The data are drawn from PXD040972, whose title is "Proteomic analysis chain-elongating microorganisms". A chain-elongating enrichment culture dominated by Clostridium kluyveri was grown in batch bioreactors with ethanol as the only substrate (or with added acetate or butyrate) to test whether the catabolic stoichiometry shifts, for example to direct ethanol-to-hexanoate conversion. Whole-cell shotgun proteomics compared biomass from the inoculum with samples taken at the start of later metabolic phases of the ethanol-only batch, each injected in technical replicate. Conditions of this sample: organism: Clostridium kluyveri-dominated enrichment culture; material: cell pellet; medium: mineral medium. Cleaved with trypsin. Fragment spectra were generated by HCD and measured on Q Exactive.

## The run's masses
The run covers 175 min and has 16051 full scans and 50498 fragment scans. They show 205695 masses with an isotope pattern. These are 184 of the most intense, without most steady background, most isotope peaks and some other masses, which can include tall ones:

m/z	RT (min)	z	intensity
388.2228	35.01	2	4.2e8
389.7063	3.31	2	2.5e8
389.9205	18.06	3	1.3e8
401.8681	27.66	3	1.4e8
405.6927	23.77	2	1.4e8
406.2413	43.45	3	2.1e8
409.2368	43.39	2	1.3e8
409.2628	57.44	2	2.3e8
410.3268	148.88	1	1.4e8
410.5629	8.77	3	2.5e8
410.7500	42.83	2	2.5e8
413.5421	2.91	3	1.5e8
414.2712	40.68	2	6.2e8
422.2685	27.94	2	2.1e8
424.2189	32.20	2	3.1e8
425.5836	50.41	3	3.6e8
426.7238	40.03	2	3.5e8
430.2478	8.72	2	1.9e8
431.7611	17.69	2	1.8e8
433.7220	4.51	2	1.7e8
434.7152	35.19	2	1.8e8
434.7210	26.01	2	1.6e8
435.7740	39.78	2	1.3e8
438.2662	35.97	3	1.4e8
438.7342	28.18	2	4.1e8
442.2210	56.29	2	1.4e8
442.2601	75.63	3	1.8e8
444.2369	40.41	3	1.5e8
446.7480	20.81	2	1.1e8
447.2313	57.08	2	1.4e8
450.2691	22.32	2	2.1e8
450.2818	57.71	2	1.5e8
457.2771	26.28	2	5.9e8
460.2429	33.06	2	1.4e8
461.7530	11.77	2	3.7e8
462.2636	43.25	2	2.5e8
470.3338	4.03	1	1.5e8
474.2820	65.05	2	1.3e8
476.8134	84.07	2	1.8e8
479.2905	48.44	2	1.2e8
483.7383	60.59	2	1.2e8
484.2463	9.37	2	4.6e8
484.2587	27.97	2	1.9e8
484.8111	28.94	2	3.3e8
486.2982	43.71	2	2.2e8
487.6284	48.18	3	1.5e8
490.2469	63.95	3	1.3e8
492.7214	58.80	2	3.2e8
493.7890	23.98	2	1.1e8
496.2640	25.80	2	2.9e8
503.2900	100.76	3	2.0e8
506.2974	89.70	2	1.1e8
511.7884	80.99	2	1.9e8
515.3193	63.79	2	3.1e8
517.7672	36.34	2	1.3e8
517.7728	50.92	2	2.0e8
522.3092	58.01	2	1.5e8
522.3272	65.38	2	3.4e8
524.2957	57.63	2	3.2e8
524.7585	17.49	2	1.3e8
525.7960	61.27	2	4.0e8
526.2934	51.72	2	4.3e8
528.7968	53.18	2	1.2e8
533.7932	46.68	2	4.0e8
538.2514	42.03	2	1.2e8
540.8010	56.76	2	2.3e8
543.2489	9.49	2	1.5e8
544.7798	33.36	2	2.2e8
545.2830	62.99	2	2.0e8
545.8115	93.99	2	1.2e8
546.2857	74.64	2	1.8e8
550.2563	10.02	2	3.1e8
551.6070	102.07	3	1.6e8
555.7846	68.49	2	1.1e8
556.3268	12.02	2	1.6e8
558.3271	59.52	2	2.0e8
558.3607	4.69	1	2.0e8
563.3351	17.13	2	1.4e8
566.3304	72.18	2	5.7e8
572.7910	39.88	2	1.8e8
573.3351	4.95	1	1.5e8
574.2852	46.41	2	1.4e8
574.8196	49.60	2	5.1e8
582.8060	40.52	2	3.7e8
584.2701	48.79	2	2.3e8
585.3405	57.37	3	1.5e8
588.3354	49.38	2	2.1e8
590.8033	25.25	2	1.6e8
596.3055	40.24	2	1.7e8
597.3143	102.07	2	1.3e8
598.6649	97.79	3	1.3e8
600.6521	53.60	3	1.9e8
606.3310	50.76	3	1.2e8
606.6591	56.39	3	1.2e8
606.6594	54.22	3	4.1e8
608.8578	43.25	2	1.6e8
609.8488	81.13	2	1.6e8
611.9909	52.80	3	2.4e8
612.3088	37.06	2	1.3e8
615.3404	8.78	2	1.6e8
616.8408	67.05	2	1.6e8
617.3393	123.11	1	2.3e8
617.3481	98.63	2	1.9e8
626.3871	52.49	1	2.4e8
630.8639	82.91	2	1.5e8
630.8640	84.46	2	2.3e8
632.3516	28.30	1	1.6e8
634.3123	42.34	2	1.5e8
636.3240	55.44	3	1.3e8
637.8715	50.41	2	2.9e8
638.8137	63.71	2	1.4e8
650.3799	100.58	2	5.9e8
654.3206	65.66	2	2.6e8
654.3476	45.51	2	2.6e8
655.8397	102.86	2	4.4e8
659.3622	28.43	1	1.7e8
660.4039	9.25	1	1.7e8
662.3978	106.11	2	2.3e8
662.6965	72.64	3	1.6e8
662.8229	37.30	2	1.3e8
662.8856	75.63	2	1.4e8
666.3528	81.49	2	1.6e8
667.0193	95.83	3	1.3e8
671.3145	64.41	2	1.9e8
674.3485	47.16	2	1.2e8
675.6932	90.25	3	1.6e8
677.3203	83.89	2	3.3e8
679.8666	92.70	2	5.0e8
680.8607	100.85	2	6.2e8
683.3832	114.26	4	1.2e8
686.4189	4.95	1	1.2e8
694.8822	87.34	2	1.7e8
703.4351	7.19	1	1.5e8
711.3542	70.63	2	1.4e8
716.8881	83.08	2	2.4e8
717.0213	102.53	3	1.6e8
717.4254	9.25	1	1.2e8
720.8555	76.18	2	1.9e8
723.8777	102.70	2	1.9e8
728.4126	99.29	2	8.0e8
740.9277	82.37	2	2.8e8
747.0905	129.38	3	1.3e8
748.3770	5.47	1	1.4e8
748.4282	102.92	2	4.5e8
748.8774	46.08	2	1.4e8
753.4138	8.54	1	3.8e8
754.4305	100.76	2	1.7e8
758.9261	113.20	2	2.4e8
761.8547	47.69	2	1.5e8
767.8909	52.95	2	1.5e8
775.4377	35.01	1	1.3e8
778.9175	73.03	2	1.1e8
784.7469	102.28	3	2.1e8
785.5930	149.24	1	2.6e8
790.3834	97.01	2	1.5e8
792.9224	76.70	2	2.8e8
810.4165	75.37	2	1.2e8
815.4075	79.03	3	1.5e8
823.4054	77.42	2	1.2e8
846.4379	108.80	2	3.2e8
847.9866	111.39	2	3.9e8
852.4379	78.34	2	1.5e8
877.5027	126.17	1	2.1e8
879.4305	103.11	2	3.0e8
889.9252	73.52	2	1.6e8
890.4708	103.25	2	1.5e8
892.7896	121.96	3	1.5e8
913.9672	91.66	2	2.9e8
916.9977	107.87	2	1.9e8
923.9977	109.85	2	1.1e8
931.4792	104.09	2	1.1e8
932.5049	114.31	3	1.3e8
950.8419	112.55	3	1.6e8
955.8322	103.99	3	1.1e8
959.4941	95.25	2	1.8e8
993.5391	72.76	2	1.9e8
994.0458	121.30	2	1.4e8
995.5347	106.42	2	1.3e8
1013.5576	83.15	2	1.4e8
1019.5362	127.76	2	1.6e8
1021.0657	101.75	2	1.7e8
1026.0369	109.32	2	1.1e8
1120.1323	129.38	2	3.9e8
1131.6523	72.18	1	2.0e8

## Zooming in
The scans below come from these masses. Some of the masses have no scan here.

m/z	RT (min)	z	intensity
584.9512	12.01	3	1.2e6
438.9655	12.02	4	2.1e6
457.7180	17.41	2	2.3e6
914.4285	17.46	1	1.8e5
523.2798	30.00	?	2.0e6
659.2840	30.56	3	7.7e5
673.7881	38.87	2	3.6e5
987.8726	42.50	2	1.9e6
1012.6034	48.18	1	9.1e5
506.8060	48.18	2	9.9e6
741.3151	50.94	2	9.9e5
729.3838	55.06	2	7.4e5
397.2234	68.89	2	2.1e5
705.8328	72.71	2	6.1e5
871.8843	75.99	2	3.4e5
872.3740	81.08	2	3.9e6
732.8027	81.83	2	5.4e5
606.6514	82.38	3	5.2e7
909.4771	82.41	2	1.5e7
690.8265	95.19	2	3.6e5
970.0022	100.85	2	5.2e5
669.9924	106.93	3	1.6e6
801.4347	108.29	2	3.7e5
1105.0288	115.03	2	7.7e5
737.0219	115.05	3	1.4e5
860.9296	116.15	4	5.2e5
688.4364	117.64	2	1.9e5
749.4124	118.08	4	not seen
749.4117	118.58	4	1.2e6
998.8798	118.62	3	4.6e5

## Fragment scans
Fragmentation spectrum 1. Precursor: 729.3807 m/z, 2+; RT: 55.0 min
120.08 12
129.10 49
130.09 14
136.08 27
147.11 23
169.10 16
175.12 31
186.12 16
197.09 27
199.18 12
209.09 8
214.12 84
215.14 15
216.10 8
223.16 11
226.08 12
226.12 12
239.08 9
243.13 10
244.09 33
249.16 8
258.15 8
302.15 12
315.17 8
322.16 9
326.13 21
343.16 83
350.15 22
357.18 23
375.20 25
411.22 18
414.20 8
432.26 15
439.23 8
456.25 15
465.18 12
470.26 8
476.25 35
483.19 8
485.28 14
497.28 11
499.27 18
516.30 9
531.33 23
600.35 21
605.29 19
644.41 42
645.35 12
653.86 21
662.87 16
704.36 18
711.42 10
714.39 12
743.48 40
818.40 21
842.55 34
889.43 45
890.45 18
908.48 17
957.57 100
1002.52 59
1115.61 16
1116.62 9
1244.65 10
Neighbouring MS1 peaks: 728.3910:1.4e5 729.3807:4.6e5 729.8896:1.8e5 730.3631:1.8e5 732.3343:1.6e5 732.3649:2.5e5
Proposed peptide: VNEILANVETGGNK
Probability: 99%
Marked peaks:
- y(1), 147.11
- y(4), 375.20
- y(5), 476.25
- y(6), 605.29
- y(7), 704.36
- y(8), 818.40
- y(9), 889.43
- y(10), 1002.52
- y(11), 1115.61
- y(12), 1244.65
- b(2), 214.12
- b(3), 343.16
- b(4), 456.25
- y(1)-H2O, 129.10
- y(1)-NH3, 130.09
- b(2)-NH3, 197.09
- b(3)-NH3, 326.13
- a(2), 186.12
- a(3), 315.17
- int. TGG, 216.10
- int. NEI, 357.18
- int. ANVE, 414.20
- int. NEIL, 470.26

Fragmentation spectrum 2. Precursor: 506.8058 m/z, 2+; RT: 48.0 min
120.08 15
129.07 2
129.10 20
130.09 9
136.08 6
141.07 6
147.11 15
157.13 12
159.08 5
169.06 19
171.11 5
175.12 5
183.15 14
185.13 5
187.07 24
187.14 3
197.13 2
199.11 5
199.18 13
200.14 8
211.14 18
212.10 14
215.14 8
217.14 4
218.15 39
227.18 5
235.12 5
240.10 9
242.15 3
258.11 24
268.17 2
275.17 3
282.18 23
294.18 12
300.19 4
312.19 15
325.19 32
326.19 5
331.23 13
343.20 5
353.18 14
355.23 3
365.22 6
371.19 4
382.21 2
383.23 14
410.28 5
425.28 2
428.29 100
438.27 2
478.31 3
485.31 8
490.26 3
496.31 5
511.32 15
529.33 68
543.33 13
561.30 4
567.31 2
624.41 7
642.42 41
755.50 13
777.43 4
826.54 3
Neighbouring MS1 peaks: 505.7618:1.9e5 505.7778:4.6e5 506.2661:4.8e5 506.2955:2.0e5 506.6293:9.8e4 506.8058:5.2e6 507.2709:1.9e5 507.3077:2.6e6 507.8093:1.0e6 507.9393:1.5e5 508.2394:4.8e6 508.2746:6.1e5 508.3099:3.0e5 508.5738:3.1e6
Proposed peptide: EGALITPLAK
Probability: 99%
Marked peaks:
- y(1), 147.11
- y(2), 218.15
- y(3), 331.23
- y(4), 428.29
- y(5), 529.33
- y(6), 642.42
- y(7), 755.50
- y(8), 826.54
- b(2), 187.07
- b(3), 258.11
- b(4), 371.19
- y(1)-H2O, 129.10
- y(1)-NH3, 130.09
- y(2)-H2O, 200.14
- y(4)-H2O, 410.28
- y(5)-H2O, 511.32
- y(6)-H2O, 624.41
- b(2)-H2O, 169.06
- b(3)-H2O, 240.10
- b(4)-H2O, 353.18
- b(6)-H2O, 567.31
- a(2), 159.08
- a(4), 343.20
- int. GA, 129.07
- int. AL-CO, 157.13
- int. TP-CO, 171.11
- int. PL-CO, 183.15
- int. AL, 185.13
- int. IT-CO, 187.14
- int. IT-H2O, 197.13
- int. TP, 199.11
- int. LI-CO, 199.18
- int. PL, 211.14
- int. IT, 215.14
- int. LI, 227.18
- int. GAL, 242.15
- int. PLA, 282.18
- int. ITP-H2O, 294.18
- int. ITP, 312.19
- int. GALI, 355.23
- int. TPLA, 383.23
- int. LITP, 425.28

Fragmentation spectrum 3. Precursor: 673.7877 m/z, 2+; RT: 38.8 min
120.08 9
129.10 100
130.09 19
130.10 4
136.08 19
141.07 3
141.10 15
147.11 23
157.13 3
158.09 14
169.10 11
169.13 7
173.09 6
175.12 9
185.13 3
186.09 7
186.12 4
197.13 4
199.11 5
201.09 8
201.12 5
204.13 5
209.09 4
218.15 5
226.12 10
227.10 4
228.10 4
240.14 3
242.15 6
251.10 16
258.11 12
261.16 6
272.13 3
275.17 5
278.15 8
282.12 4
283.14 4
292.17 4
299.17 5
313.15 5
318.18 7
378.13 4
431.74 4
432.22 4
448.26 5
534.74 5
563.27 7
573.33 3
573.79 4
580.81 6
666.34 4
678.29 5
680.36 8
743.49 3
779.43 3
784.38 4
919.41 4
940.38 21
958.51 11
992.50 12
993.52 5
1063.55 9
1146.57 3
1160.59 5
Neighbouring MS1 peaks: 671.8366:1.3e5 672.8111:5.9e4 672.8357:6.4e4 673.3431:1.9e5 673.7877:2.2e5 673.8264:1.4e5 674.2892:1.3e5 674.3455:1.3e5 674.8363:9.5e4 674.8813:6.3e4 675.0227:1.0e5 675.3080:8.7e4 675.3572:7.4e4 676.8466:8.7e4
Proposed peptide: DYKDFDMNGNK
Probability: 99%
Marked peaks:
- y(1), 147.11
- y(2), 261.16
- y(3), 318.18
- y(4), 432.22
- y(5), 563.27
- y(6), 678.29
- y(8), 940.38
- y(9)^2, 534.74
- y(1)-H2O, 129.10
- y(1)-NH3, 130.09
- a(2), 251.10
- int. DFD, 378.13
- immonium F, 120.08
- immonium Y, 136.08

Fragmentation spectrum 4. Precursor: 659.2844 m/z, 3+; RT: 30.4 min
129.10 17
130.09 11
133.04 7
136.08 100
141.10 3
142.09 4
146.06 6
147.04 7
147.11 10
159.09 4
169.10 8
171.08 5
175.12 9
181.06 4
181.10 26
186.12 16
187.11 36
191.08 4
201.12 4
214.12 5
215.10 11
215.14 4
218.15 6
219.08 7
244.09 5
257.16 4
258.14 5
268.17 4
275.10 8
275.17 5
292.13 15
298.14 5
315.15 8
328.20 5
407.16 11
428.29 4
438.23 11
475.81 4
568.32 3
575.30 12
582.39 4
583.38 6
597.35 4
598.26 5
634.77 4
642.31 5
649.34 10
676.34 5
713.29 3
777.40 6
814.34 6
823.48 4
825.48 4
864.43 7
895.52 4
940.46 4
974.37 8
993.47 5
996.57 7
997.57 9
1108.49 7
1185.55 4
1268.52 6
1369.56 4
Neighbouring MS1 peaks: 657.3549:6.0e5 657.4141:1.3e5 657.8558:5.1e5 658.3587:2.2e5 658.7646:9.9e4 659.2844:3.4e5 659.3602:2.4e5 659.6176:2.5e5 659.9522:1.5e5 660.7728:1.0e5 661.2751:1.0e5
Proposed peptide: YQDVTTC(cam)DESTTHYQK
Probability: 99%
Marked peaks:
- y(1), 147.11
- y(2), 275.17
- y(3), 438.23
- y(4), 575.30
- y(5), 676.34
- y(6), 777.40
- y(7), 864.43
- y(8), 993.47
- y(9), 1108.49
- y(10), 1268.52
- y(10)^2, 634.77
- y(11), 1369.56
- b(2), 292.13
- b(3), 407.16
- y(1)-H2O, 129.10
- y(1)-NH3, 130.09
- y(2)-H2O, 257.16
- y(2)-NH3, 258.14
- b(2)-NH3, 275.10
- int. DV-CO, 187.11
- int. VT, 201.12
- int. DV, 215.10
- int. QD, 244.09
- immonium C(cam), 133.04
- immonium Y, 136.08

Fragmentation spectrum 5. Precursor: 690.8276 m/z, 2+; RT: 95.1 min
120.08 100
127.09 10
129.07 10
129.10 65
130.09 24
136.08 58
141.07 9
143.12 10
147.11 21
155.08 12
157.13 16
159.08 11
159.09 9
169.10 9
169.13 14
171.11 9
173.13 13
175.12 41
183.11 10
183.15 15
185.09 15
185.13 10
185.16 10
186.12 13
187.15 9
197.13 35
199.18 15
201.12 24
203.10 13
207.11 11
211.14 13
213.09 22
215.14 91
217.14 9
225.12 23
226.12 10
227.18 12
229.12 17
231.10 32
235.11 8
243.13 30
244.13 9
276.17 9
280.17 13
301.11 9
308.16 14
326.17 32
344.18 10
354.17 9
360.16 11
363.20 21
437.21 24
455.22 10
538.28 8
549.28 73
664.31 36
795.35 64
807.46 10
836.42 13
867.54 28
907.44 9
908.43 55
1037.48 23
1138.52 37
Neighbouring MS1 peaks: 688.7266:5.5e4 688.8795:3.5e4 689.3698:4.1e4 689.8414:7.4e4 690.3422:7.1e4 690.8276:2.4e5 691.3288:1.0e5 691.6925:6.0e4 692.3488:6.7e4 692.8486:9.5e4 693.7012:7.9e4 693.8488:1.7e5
Proposed peptide: ELTEIMDWSTR
Probability: 99%
Marked peaks:
- y(1), 175.12
- y(2), 276.17
- y(3), 363.20
- y(4), 549.28
- y(5), 664.31
- y(6), 795.35
- y(7), 908.43
- y(8), 1037.48
- y(9), 1138.52
- b(2), 243.13
- b(3), 344.18
- b(2)-H2O, 225.12
- b(3)-H2O, 326.17
- b(4)-H2O, 455.22
- a(2), 215.14
- int. IMD, 360.16
- immonium W, 159.09

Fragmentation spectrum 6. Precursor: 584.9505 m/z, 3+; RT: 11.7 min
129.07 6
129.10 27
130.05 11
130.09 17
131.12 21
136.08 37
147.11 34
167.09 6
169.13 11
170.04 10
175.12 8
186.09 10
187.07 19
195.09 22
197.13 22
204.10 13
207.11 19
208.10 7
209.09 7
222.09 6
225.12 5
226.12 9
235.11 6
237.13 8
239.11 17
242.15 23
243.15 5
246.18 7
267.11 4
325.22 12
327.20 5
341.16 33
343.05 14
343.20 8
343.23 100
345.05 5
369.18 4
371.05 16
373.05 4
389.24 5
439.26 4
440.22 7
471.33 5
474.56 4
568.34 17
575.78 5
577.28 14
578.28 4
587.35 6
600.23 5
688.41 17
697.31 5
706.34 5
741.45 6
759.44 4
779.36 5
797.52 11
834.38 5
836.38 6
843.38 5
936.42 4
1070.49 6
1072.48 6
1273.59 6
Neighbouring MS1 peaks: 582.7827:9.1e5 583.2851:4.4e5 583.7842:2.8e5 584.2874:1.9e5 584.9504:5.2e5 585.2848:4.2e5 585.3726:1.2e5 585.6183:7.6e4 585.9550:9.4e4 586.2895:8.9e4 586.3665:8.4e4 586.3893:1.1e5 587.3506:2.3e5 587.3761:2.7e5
Proposed peptide: IQTHSETIHEHVHGQ
Probability: 99%
Marked peaks:
- y(2), 204.10
- y(3), 341.16
- y(4), 440.22
- y(5), 577.28
- y(6), 706.34
- y(7), 843.38
- y(11), 1273.59
- b(2), 242.15
- b(3), 343.20
- y(1)-H2O, 129.07
- y(1)-NH3, 130.05
- y(2)-H2O, 186.09
- y(2)-NH3, 187.07
- y(12)-NH3^2, 697.31
- b(2)-NH3, 225.12
- b(7)-H2O, 779.36

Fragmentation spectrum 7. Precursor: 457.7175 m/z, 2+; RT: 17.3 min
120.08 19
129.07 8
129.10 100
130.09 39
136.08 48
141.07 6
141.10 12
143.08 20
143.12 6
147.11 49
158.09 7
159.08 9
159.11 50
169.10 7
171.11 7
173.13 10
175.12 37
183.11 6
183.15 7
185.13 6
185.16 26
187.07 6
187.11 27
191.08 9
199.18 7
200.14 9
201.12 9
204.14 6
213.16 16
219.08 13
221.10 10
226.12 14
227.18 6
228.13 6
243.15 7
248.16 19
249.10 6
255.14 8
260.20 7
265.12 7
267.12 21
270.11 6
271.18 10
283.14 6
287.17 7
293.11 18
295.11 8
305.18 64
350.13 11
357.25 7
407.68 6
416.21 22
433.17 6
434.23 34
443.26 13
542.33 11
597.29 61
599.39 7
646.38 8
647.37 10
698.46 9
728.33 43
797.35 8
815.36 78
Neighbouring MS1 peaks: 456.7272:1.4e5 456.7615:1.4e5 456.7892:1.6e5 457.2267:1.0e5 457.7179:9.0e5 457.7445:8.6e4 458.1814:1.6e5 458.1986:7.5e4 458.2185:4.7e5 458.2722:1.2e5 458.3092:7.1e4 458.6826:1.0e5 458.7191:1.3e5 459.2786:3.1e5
Proposed peptide: VSMYEGTK
Probability: 99%
Marked peaks:
- y(1), 147.11
- y(2), 248.16
- y(3), 305.18
- y(4), 434.23
- y(5), 597.29
- y(6), 728.33
- y(7), 815.36
- b(2), 187.11
- y(1)-H2O, 129.10
- y(1)-NH3, 130.09
- y(3)-H2O, 287.17
- y(4)-H2O, 416.21
- y(7)-H2O, 797.35
- b(2)-H2O, 169.10
- a(2), 159.11
- int. GT-H2O, 141.07
- int. GT, 159.08
- int. EG, 187.07
- int. SM-CO, 191.08
- int. SM, 219.08
- int. YE-CO, 265.12
- int. MY-CO, 267.12
- int. YE, 293.11
- int. MY, 295.11
- int. YEG, 350.13
- immonium Y, 136.08

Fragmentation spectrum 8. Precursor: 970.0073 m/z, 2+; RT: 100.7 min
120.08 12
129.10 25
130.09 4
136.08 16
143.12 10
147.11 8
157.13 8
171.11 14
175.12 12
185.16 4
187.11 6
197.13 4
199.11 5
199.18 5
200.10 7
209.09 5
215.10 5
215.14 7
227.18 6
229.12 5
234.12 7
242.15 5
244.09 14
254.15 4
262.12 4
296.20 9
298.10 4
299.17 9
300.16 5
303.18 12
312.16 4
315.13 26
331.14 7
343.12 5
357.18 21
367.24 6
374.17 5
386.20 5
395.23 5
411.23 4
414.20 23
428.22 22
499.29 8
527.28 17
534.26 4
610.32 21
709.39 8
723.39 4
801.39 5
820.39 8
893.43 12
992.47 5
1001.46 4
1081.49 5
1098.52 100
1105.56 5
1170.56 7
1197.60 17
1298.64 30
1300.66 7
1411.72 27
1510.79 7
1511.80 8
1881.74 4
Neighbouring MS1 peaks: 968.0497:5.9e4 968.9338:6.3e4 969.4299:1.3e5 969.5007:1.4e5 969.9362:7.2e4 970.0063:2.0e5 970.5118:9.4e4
Proposed peptide: IDQAVITVPAYFTSEQR via the M+1 peak
Probability: 99%
Marked peaks:
- y(1), 175.12
- y(2), 303.18
- y(8), 1001.46
- y(9), 1098.52
- y(10), 1197.60
- y(11), 1298.64
- y(12), 1411.72
- y(13), 1510.79
- b(2), 229.12
- b(3), 357.18
- b(4), 428.22
- b(5), 527.28
- y(9)-NH3, 1081.49
- a(5), 499.29
- int. AV-CO, 143.12
- int. AV, 171.11
- int. VP, 197.13
- int. QA, 200.10
- int. IT, 215.14
- int. DQ, 244.09
- int. QAV, 299.17
- int. DQA, 315.13
- int. DQAV, 414.20
- immonium F, 120.08
- immonium Y, 136.08
- y(13) 13C, 1511.80

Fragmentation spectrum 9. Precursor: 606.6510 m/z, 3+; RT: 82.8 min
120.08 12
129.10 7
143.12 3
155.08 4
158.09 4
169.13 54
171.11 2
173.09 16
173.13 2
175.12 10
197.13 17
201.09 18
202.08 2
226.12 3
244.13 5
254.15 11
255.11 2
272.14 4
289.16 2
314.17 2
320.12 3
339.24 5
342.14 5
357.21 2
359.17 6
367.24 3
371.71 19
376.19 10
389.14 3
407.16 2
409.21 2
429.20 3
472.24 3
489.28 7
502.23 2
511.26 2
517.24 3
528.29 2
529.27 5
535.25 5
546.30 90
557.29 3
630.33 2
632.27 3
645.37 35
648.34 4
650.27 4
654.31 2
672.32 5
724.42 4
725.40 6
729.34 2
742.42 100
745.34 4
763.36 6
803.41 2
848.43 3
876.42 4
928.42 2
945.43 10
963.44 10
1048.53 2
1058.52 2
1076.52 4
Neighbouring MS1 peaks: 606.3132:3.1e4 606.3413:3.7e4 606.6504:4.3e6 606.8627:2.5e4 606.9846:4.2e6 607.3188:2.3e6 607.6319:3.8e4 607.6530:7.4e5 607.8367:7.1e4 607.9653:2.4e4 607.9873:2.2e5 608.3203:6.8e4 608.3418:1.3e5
Proposed peptide: AEIDKDGFSIPVGISNR
Probability: 99%
Marked peaks:
- y(1), 175.12
- y(2), 289.16
- y(3), 376.19
- y(4), 489.28
- y(5), 546.30
- y(6), 645.37
- y(7), 742.42
- y(7)^2, 371.71
- b(2), 201.09
- b(3), 314.17
- b(4), 429.20
- b(5), 557.29
- b(6), 672.32
- b(7), 729.34
- b(8), 876.42
- b(9), 963.44
- b(10), 1076.52
- y(1)-NH3, 158.09
- y(2)-NH3, 272.14
- y(3)-NH3, 359.17
- y(5)-H2O, 528.29
- y(5)-NH3, 529.27
- y(7)-H2O, 724.42
- y(7)-NH3, 725.40
- b(6)-H2O, 654.31
- b(9)-H2O, 945.43
- b(10)-H2O, 1058.52
- a(2), 173.09
- a(10), 1048.53
- int. GI-CO, 143.12
- int. PV-CO, 169.13
- int. GI, 171.11
- int. PV, 197.13
- int. SN, 202.08
- int. DK, 244.13
- int. PVG, 254.15
- int. DGF, 320.12
- int. IDK, 357.21
- int. IPVG, 367.24
- int. DGFS, 407.16
- immonium F, 120.08

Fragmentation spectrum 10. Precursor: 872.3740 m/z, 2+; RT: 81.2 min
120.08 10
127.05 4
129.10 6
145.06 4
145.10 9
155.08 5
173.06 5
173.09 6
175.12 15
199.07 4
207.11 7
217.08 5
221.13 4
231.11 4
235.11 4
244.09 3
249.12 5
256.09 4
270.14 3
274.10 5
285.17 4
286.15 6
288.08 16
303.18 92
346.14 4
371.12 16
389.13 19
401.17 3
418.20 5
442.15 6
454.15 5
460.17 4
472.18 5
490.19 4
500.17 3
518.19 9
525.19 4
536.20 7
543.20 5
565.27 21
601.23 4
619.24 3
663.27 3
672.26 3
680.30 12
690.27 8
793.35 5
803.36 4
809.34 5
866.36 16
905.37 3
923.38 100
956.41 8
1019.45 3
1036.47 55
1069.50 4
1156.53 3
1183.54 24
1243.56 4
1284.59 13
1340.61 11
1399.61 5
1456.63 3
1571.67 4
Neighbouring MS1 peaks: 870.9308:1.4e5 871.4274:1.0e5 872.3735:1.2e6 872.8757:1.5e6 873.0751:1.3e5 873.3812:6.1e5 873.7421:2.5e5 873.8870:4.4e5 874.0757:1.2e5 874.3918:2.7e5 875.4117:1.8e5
Proposed peptide: ATN(deam)GDTFLGGEDFDQR
Probability: 99%
Marked peaks:
- y(1), 175.12
- y(2), 303.18
- y(3), 418.20
- y(4), 565.27
- y(5), 680.30
- y(6), 809.34
- y(7), 866.36
- y(8), 923.38
- y(9), 1036.47
- y(10), 1183.54
- y(11), 1284.59
- y(12), 1399.61
- y(13), 1456.63
- y(14), 1571.67
- b(2), 173.09
- b(5), 460.17
- y(2)-H2O, 285.17
- y(2)-NH3, 286.15
- y(3)-NH3, 401.17
- y(5)-NH3, 663.27
- y(8)-H2O, 905.37
- y(9)-NH3, 1019.45
- b(2)-H2O, 155.08
- b(5)-H2O, 442.15
- b(6)-H2O, 543.20
- b(7)-H2O, 690.27
- b(8)-H2O, 803.36
- a(2), 145.10
- int. N(deam)G-CO, 145.06
- int. N(deam)G, 173.06
- int. TN(deam)-H2O, 199.07
- int. TN(deam), 217.08
- int. TF-CO, 221.13
- int. TF-H2O, 231.11
- int. DQ, 244.09
- int. TF, 249.12
- int. TN(deam)G-H2O, 256.09
- int. TN(deam)G, 274.10
- int. N(deam)GD, 288.08
- int. TN(deam)GD, 389.13
- immonium F, 120.08

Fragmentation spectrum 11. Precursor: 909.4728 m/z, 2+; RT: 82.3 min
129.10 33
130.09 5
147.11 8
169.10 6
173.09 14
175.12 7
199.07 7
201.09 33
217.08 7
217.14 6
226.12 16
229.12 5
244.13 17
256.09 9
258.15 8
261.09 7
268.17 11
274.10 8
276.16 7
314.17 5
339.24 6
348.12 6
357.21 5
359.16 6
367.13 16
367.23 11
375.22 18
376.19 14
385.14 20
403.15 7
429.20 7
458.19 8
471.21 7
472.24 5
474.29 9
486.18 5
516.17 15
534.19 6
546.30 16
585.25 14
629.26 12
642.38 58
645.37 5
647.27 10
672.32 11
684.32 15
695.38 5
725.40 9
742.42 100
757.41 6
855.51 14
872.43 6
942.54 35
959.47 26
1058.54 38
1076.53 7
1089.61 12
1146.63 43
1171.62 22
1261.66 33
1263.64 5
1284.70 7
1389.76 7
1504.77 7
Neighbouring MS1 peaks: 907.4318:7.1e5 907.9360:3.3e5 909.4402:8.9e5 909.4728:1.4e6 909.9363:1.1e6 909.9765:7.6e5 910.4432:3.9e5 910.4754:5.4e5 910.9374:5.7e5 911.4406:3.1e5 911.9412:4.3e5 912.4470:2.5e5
The same neutral mass as scan 9, at another charge. The peaks in common include that scan's b(4), b(6), b(10), y(1), y(3), y(5), y(6) and y(7).
Proposed peptide: AEIDKDGFSIPVGISNR
Probability: 99%
Marked peaks:
- y(1), 175.12
- y(3), 376.19
- y(5), 546.30
- y(6), 645.37
- y(7), 742.42
- y(8), 855.51
- y(9), 942.54
- y(10), 1089.61
- y(11), 1146.63
- y(12), 1261.66
- y(13), 1389.76
- y(13)^2, 695.38
- y(14), 1504.77
- b(2), 201.09
- b(3), 314.17
- b(4), 429.20
- b(6), 672.32
- b(10), 1076.53
- y(7)-NH3, 725.40
- a(2), 173.09
- int. ID, 229.12
- int. DK, 244.13
- int. GIS, 258.15
- int. IDK, 357.21
- int. DKD, 359.16
- int. IPVG, 367.23
- int. IDKD, 472.24

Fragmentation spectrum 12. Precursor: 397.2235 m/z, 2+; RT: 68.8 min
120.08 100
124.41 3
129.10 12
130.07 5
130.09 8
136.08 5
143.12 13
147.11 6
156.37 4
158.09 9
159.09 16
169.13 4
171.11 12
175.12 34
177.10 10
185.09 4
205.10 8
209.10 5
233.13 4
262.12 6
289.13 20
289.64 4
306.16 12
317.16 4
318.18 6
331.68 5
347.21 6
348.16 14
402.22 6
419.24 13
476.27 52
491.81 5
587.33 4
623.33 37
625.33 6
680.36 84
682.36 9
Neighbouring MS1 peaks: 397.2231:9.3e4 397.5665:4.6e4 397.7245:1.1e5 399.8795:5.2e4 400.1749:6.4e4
Proposed peptide: LGFGLMR
Probability: 99%
Marked peaks:
- y(1), 175.12
- y(2), 306.16
- y(3), 419.24
- y(4), 476.27
- y(5), 623.33
- y(6), 680.36
- b(2), 171.11
- b(3), 318.18
- y(1)-NH3, 158.09
- y(2)-NH3, 289.13
- a(2), 143.12
- int. GF-CO, 177.10
- int. GF, 205.10
- int. GFG, 262.12
- immonium F, 120.08

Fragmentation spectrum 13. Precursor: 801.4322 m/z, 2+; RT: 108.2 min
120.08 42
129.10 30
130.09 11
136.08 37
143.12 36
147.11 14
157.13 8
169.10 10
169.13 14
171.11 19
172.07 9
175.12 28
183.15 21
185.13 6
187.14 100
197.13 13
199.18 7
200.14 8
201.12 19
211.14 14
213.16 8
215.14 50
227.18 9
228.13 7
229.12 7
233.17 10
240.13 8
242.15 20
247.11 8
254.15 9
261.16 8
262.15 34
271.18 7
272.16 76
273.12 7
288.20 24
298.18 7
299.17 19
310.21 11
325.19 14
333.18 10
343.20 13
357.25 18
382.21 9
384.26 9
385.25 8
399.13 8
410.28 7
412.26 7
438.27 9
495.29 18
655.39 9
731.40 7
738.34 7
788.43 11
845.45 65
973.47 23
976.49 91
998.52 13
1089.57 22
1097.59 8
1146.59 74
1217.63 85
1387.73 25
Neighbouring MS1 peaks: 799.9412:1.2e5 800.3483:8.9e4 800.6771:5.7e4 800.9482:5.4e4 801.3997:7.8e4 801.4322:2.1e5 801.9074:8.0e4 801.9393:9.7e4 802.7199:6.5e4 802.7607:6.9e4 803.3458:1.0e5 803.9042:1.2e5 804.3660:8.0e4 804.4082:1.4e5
Proposed peptide: TIGIAGIMGGLNSEIR
Probability: 90%
Marked peaks:
- y(1), 175.12
- y(2), 288.20
- y(6), 731.40
- y(7), 788.43
- y(8), 845.45
- y(9), 976.49
- y(10), 1089.57
- y(11), 1146.59
- y(12), 1217.63
- y(14), 1387.73
- b(2), 215.14
- b(3), 272.16
- b(4), 385.25
- y(2)-NH3, 271.18
- b(2)-H2O, 197.13
- b(3)-H2O, 254.15
- b(5)-H2O, 438.27
- b(6)-H2O, 495.29
- a(2), 187.14
- a(4), 357.25
- int. IG-CO, 143.12
- int. IA-CO, 157.13
- int. IG, 171.11
- int. IA, 185.13
- int. LN-CO, 200.14
- int. LN, 228.13
- int. GIA, 242.15
- int. GIAG, 299.17

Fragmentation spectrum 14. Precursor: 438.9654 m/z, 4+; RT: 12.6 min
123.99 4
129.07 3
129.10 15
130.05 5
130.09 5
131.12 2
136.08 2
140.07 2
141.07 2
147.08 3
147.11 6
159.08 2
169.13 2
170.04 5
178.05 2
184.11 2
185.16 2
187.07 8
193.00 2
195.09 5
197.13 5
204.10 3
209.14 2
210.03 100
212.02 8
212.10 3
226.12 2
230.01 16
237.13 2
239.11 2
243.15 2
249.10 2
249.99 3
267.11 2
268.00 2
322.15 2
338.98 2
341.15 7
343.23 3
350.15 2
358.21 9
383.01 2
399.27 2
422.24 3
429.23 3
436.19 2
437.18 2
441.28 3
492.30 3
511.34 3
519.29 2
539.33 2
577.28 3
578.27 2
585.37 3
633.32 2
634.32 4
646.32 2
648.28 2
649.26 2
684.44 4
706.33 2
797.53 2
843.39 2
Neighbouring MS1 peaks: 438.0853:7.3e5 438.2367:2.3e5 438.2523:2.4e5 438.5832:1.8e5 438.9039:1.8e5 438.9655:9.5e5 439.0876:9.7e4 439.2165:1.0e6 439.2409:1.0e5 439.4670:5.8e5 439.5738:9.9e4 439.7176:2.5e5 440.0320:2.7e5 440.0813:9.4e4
The same neutral mass as scan 6, in a different charge state. Shared peaks include scan 6's y(2), y(3), y(5), y(6) and y(7).
Proposed peptide: IQTHSETIHEHVHGQ
Probability: 90%
Marked peaks:
- y(1), 147.08
- y(2), 204.10
- y(3), 341.15
- y(5), 577.28
- y(6), 706.33
- y(7), 843.39
- y(1)-H2O, 129.07
- y(1)-NH3, 130.05
- y(2)-NH3, 187.07
- y(4)-NH3^2, 212.10

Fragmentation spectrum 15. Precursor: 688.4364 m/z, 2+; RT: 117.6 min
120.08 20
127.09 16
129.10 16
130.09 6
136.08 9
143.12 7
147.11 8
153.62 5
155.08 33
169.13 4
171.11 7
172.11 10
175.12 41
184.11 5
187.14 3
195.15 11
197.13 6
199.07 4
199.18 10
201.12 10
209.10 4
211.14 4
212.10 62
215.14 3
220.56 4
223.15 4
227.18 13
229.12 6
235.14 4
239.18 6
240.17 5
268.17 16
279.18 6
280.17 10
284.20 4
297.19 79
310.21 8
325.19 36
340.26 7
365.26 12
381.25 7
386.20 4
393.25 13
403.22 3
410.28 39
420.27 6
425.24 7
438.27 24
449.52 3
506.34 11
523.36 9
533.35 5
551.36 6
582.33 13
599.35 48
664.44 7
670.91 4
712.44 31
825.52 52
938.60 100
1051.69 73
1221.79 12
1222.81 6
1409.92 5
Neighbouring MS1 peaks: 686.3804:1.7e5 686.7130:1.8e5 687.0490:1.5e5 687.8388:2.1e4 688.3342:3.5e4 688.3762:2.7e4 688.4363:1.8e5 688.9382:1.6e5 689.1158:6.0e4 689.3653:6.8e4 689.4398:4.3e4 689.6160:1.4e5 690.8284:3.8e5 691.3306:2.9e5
Proposed peptide: unknown

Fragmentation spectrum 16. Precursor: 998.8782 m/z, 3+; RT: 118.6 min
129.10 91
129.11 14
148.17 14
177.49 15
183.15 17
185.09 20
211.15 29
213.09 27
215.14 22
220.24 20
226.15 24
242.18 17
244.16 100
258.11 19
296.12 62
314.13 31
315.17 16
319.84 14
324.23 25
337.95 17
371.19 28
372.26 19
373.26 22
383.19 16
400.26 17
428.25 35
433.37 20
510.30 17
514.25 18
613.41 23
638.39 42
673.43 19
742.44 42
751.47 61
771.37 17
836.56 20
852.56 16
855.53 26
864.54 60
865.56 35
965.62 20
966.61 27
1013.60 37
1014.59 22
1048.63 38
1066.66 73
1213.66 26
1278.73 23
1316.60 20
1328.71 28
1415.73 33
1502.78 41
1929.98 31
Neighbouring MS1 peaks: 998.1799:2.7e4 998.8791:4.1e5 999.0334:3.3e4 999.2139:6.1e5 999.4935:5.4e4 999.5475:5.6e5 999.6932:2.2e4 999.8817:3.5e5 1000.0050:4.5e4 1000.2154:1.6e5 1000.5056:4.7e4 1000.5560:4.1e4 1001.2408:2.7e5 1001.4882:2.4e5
Proposed peptide: KLDAPILLTTPDTLSSDAESAIEQLKPK
Probability: 99%
Marked peaks:
- y(2), 244.16
- y(3), 372.26
- y(5), 613.41
- y(6), 742.44
- y(7), 855.53
- y(9), 1013.60
- y(11), 1213.66
- y(12), 1328.71
- y(13), 1415.73
- y(14), 1502.78
- b(2), 242.18
- b(4), 428.25
- b(6), 638.39
- b(7), 751.47
- b(8), 864.54
- b(9), 965.62
- b(10), 1066.66
- b(12), 1278.73
- y(1)-H2O, 129.10
- y(2)-H2O, 226.15
- b(10)-H2O, 1048.63
- a(4), 400.26
- a(8), 836.56
- int. PI-CO, 183.15
- int. PD-CO, 185.09
- int. PI, 211.15
- int. PD, 213.09
- int. LT, 215.14
- int. EQ, 258.11
- int. TPD-H2O, 296.12
- int. TPD, 314.13
- int. PIL, 324.23
- int. IEQ, 371.19

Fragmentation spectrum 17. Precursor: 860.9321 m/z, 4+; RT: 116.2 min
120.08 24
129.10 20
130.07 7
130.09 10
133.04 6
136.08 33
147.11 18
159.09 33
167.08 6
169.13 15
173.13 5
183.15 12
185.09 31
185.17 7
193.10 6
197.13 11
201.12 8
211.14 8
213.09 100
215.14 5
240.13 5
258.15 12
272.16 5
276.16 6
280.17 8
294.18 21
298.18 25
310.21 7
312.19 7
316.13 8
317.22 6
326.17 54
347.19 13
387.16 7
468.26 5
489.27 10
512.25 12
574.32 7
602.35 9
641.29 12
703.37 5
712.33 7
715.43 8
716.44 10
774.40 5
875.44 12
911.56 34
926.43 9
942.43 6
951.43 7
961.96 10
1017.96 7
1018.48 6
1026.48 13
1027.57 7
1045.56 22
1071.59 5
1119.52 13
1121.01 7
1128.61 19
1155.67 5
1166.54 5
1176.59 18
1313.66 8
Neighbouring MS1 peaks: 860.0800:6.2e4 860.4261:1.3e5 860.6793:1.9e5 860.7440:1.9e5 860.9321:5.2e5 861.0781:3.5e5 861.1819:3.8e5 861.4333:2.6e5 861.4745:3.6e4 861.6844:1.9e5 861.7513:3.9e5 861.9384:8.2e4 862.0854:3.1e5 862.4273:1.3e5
Proposed peptide: KNALEHLEC(cam)AWEN(deam)GFTPLTVGC(cam)PVIIGDGLK via the M+1 peak
Probability: 85%
Marked peaks:
- y(1), 147.11
- y(3), 317.22
- y(5), 489.27
- y(6), 602.35
- y(7), 715.43
- y(9), 911.56
- y(10), 1071.59
- y(11), 1128.61
- b(6)^2, 347.19
- b(16)^2, 951.43
- y(1)-H2O, 129.10
- y(1)-NH3, 130.09
- b(16)-H2O^2, 942.43
- int. TVG-H2O, 240.13
- int. TVG, 258.15
- int. TPL-H2O, 294.18
- int. PVI, 310.21
- int. TPL, 312.19
- int. AWE, 387.16
- immonium F, 120.08
- immonium C(cam), 133.04
- immonium W, 159.09
- y(7) 13C, 716.44

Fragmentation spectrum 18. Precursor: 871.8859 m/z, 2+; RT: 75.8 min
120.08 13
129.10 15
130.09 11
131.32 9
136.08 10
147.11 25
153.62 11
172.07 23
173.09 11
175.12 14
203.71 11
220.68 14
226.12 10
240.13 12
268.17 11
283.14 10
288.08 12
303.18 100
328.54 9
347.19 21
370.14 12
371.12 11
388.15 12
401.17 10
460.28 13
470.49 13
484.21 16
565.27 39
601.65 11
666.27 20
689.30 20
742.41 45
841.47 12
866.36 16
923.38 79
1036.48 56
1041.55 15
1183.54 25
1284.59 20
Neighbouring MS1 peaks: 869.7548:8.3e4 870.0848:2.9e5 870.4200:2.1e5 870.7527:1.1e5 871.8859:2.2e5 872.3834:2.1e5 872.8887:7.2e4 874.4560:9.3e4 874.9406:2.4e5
Against scan 10, this peptide measures about 0.98 Da lighter. Recurring here: that scan's y(1), y(2), y(4), y(7), y(8), y(9), y(10) and y(11).
Proposed peptide: ATNGDTFLGGEDFDQR
Probability: 99%
Marked peaks:
- y(1), 175.12
- y(2), 303.18
- y(4), 565.27
- y(7), 866.36
- y(8), 923.38
- y(9), 1036.48
- y(10), 1183.54
- y(11), 1284.59
- b(2), 173.09
- b(7)-H2O, 689.30
- int. NG, 172.07
- int. TNGD, 388.15
- immonium F, 120.08

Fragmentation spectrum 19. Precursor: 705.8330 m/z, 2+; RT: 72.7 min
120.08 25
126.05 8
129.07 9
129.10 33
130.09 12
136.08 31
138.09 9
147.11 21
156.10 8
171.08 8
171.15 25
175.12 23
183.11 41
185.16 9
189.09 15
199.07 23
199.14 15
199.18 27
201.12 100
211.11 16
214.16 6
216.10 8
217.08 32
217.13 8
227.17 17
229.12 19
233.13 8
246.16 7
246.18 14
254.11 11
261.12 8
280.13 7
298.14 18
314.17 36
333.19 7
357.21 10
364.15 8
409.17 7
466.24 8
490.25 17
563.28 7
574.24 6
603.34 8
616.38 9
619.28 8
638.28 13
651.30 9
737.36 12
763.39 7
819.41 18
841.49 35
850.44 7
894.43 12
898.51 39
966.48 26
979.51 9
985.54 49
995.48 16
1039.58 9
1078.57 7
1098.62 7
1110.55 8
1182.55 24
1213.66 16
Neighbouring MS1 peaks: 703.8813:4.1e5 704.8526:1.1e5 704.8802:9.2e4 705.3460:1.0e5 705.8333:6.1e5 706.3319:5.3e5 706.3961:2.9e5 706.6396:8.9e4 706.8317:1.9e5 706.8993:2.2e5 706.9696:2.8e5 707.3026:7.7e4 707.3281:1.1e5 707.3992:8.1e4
Proposed peptide: EVSEFDTLDEVK
Probability: 99%
Marked peaks:
- y(1), 147.11
- y(2), 246.18
- y(4), 490.25
- y(5), 603.34
- y(7), 819.41
- y(8), 966.48
- y(10), 1182.55
- b(2), 229.12
- y(1)-H2O, 129.10
- y(1)-NH3, 130.09
- y(3)-H2O, 357.21
- b(2)-H2O, 211.11
- b(3)-H2O, 298.14
- a(2), 201.12
- int. SEF, 364.15
- immonium F, 120.08

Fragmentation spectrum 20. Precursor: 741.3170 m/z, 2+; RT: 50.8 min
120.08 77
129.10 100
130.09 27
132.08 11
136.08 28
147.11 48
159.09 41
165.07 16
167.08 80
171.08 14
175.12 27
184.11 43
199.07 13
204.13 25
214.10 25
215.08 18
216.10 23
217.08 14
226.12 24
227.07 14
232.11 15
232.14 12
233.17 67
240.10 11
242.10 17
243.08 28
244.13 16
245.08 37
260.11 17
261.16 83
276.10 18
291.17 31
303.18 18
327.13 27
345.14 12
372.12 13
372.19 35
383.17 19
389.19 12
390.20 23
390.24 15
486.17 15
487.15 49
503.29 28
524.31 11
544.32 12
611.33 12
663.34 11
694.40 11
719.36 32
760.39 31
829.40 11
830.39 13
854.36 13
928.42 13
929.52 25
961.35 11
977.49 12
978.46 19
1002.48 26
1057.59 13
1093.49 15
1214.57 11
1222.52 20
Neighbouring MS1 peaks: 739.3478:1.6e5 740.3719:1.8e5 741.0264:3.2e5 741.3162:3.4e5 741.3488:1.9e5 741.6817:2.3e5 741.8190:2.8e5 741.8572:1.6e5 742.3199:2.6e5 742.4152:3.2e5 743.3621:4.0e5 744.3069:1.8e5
Proposed peptide: QMEDMQSELENK
Probability: 99%
Marked peaks:
- y(1), 147.11
- y(2), 261.16
- y(3), 390.20
- y(4), 503.29
- y(6), 719.36
- y(8), 978.46
- y(9), 1093.49
- y(10), 1222.52
- b(2), 260.11
- y(1)-H2O, 129.10
- y(1)-NH3, 130.09
- y(2)-NH3, 244.13
- y(3)-H2O, 372.19
- y(7)-H2O, 829.40
- y(7)-NH3, 830.39
- b(2)-H2O, 242.10
- b(2)-NH3, 243.08
- b(3)-NH3, 372.12
- b(4)-H2O, 486.17
- b(4)-NH3, 487.15
- b(8)-H2O, 961.35
- a(2), 232.11
- int. QSE-H2O, 327.13
- int. QSE, 345.14

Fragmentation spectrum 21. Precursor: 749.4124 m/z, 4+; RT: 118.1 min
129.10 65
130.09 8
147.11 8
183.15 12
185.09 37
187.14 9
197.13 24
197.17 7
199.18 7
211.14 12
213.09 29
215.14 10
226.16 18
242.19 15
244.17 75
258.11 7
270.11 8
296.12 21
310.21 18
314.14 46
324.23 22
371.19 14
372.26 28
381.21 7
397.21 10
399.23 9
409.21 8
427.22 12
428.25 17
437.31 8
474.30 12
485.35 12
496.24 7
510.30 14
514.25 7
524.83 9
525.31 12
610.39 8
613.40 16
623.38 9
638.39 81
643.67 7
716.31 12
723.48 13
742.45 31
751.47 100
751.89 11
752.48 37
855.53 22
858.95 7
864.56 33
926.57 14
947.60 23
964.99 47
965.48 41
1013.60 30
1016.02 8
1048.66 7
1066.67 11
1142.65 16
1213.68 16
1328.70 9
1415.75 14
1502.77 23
Same neutral mass as scan 16, at another charge. Shared peaks include scan 16's y(5), y(6), y(7), y(9), y(11), y(12), y(13) and y(14).
Proposed peptide: KLDAPILLTTPDTLSSDAESAIEQLKPK
Probability: 99%
Marked peaks:
- y(1), 147.11
- y(2), 244.17
- y(3), 372.26
- y(4), 485.35
- y(5), 613.40
- y(6), 742.45
- y(7), 855.53
- y(8), 926.57
- y(9), 1013.60
- y(10), 1142.65
- y(11), 1213.68
- y(12), 1328.70
- y(13), 1415.75
- y(14), 1502.77
- y(14)^2, 751.89
- y(16)^2, 858.95
- y(18)^2, 964.99
- y(18)^3, 643.67
- b(2), 242.19
- b(4), 428.25
- b(6), 638.39
- b(7), 751.47
- b(8), 864.56
- y(1)-H2O, 129.10
- y(1)-NH3, 130.09
- y(2)-H2O, 226.16
- b(9)-H2O, 947.60
- b(9)-H2O^2, 474.30
- b(10)-H2O^2, 524.83
- a(6), 610.39
- a(7), 723.48
- int. PI-CO, 183.15
- int. PD-CO, 185.09
- int. LT-CO, 187.14
- int. LT-H2O, 197.13
- int. PI, 211.14
- int. PD, 213.09
- int. LT, 215.14
- int. EQ, 258.11
- int. TPD-H2O, 296.12
- int. TPD, 314.14
- int. PIL, 324.23
- int. IEQ, 371.19
- int. LDAP, 397.21
- int. PDTL, 427.22
- int. PILL, 437.31
- int. PDTLS, 514.25

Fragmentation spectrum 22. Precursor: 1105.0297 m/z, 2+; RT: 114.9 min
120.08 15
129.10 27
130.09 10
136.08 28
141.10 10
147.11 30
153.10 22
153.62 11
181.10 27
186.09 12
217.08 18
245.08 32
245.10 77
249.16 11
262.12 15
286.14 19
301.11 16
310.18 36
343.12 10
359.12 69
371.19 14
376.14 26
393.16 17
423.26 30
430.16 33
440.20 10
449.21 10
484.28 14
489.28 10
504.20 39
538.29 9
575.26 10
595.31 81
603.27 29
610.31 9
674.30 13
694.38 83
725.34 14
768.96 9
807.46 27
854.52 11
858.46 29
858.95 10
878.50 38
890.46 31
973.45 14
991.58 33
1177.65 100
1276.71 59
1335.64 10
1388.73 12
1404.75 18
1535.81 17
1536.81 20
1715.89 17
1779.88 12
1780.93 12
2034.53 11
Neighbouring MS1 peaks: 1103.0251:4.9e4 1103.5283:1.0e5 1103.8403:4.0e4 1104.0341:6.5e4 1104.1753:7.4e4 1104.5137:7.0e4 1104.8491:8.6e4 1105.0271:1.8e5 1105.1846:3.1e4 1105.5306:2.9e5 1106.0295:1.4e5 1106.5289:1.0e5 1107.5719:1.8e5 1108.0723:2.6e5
Proposed peptide: DENAPM(ox)MQVADLAIVGDLYK
Probability: 95%
Other contenders: DENAPMM(ox)QVADLAIVGDLYK (5%)
Marked peaks for the first candidate:
- y(1), 147.11
- y(2), 310.18
- y(3), 423.26
- y(4), 538.29
- y(5), 595.31
- y(6), 694.38
- y(7), 807.46
- y(8), 878.50
- y(9), 991.58
- y(11), 1177.65
- y(12), 1276.71
- y(14), 1535.81
- y(16)^2, 890.46
- b(2), 245.08
- b(3), 359.12
- b(4), 430.16
- y(1)-H2O, 129.10
- y(1)-NH3, 130.09
- y(16)-CH4SO^2, 858.46
- a(2), 217.08
- int. NA, 186.09
- int. PM(ox), 245.10
- int. VAD, 286.14
- int. ADLA, 371.19
- int. PM(ox)M, 376.14
- int. PM(ox)MQ, 504.20
- int. PM(ox)MQVA, 674.30
- immonium Y, 136.08
- y(14) 13C, 1536.81

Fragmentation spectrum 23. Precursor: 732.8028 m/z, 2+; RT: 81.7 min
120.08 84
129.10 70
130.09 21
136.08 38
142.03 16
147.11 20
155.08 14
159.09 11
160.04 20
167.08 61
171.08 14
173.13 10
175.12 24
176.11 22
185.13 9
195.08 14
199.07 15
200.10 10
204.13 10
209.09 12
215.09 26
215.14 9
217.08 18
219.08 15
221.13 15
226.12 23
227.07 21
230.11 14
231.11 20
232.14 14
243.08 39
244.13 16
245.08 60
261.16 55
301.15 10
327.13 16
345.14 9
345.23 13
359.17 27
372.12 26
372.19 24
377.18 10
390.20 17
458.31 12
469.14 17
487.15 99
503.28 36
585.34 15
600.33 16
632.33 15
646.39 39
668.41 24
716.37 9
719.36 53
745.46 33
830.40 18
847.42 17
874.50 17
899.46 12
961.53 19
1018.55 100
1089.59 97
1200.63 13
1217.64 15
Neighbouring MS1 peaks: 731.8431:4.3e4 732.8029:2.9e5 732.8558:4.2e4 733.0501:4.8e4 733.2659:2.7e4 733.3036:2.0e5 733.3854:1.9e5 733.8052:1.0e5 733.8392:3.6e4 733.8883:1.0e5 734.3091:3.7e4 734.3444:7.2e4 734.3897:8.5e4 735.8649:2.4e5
Against scan 20, the neutral mass is about 17.03 Da lighter. Recurring here: scan 20's y(1), y(2), y(3), y(4) and y(6). Moved by the same mass: that scan's b(2) to 243.08.
Proposed peptide: (pyro)-QMEDMQSELENK
Probability: 99%
Marked peaks:
- y(1), 147.11
- y(2), 261.16
- y(3), 390.20
- y(4), 503.28
- y(5), 632.33
- y(6), 719.36
- y(7), 847.42
- b(2), 243.08
- b(3), 372.12
- b(4), 487.15
- y(1)-H2O, 129.10
- y(1)-NH3, 130.09
- y(2)-NH3, 244.13
- y(3)-H2O, 372.19
- y(7)-NH3, 830.40
- b(4)-H2O, 469.14
- a(2), 215.09
- int. QSE-H2O, 327.13
- int. QSE, 345.14

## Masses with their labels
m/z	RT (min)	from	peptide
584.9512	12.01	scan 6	IQTHSETIHEHVHGQ
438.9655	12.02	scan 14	IQTHSETIHEHVHGQ
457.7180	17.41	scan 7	VSMYEGTK
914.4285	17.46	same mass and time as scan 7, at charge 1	VSMYEGTK
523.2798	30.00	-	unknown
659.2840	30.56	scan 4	YQDVTTC(cam)DESTTHYQK
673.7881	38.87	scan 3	DYKDFDMNGNK
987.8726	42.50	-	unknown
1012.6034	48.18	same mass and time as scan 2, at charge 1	EGALITPLAK
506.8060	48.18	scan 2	EGALITPLAK
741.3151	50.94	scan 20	QMEDMQSELENK
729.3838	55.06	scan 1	VNEILANVETGGNK
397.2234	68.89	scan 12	LGFGLMR
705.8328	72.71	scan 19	EVSEFDTLDEVK
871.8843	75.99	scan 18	ATNGDTFLGGEDFDQR
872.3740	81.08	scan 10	ATN(deam)GDTFLGGEDFDQR
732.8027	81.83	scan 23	(pyro)-QMEDMQSELENK
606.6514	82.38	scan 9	AEIDKDGFSIPVGISNR
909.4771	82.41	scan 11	AEIDKDGFSIPVGISNR
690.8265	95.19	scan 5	ELTEIMDWSTR
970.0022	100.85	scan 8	IDQAVITVPAYFTSEQR via the M+1 peak
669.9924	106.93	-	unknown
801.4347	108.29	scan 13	TIGIAGIMGGLNSEIR
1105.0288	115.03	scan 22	DENAPM(ox)MQVADLAIVGDLYK (site uncertain)
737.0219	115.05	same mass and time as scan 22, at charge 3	DENAPM(ox)MQVADLAIVGDLYK (site uncertain)
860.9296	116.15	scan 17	KNALEHLEC(cam)AWEN(deam)GFTPLTVGC(cam)PVIIGDGLK via the M+1 peak
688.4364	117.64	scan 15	unknown
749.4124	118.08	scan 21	KLDAPILLTTPDTLSSDAESAIEQLKPK
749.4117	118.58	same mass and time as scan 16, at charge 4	KLDAPILLTTPDTLSSDAESAIEQLKPK
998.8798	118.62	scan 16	KLDAPILLTTPDTLSSDAESAIEQLKPK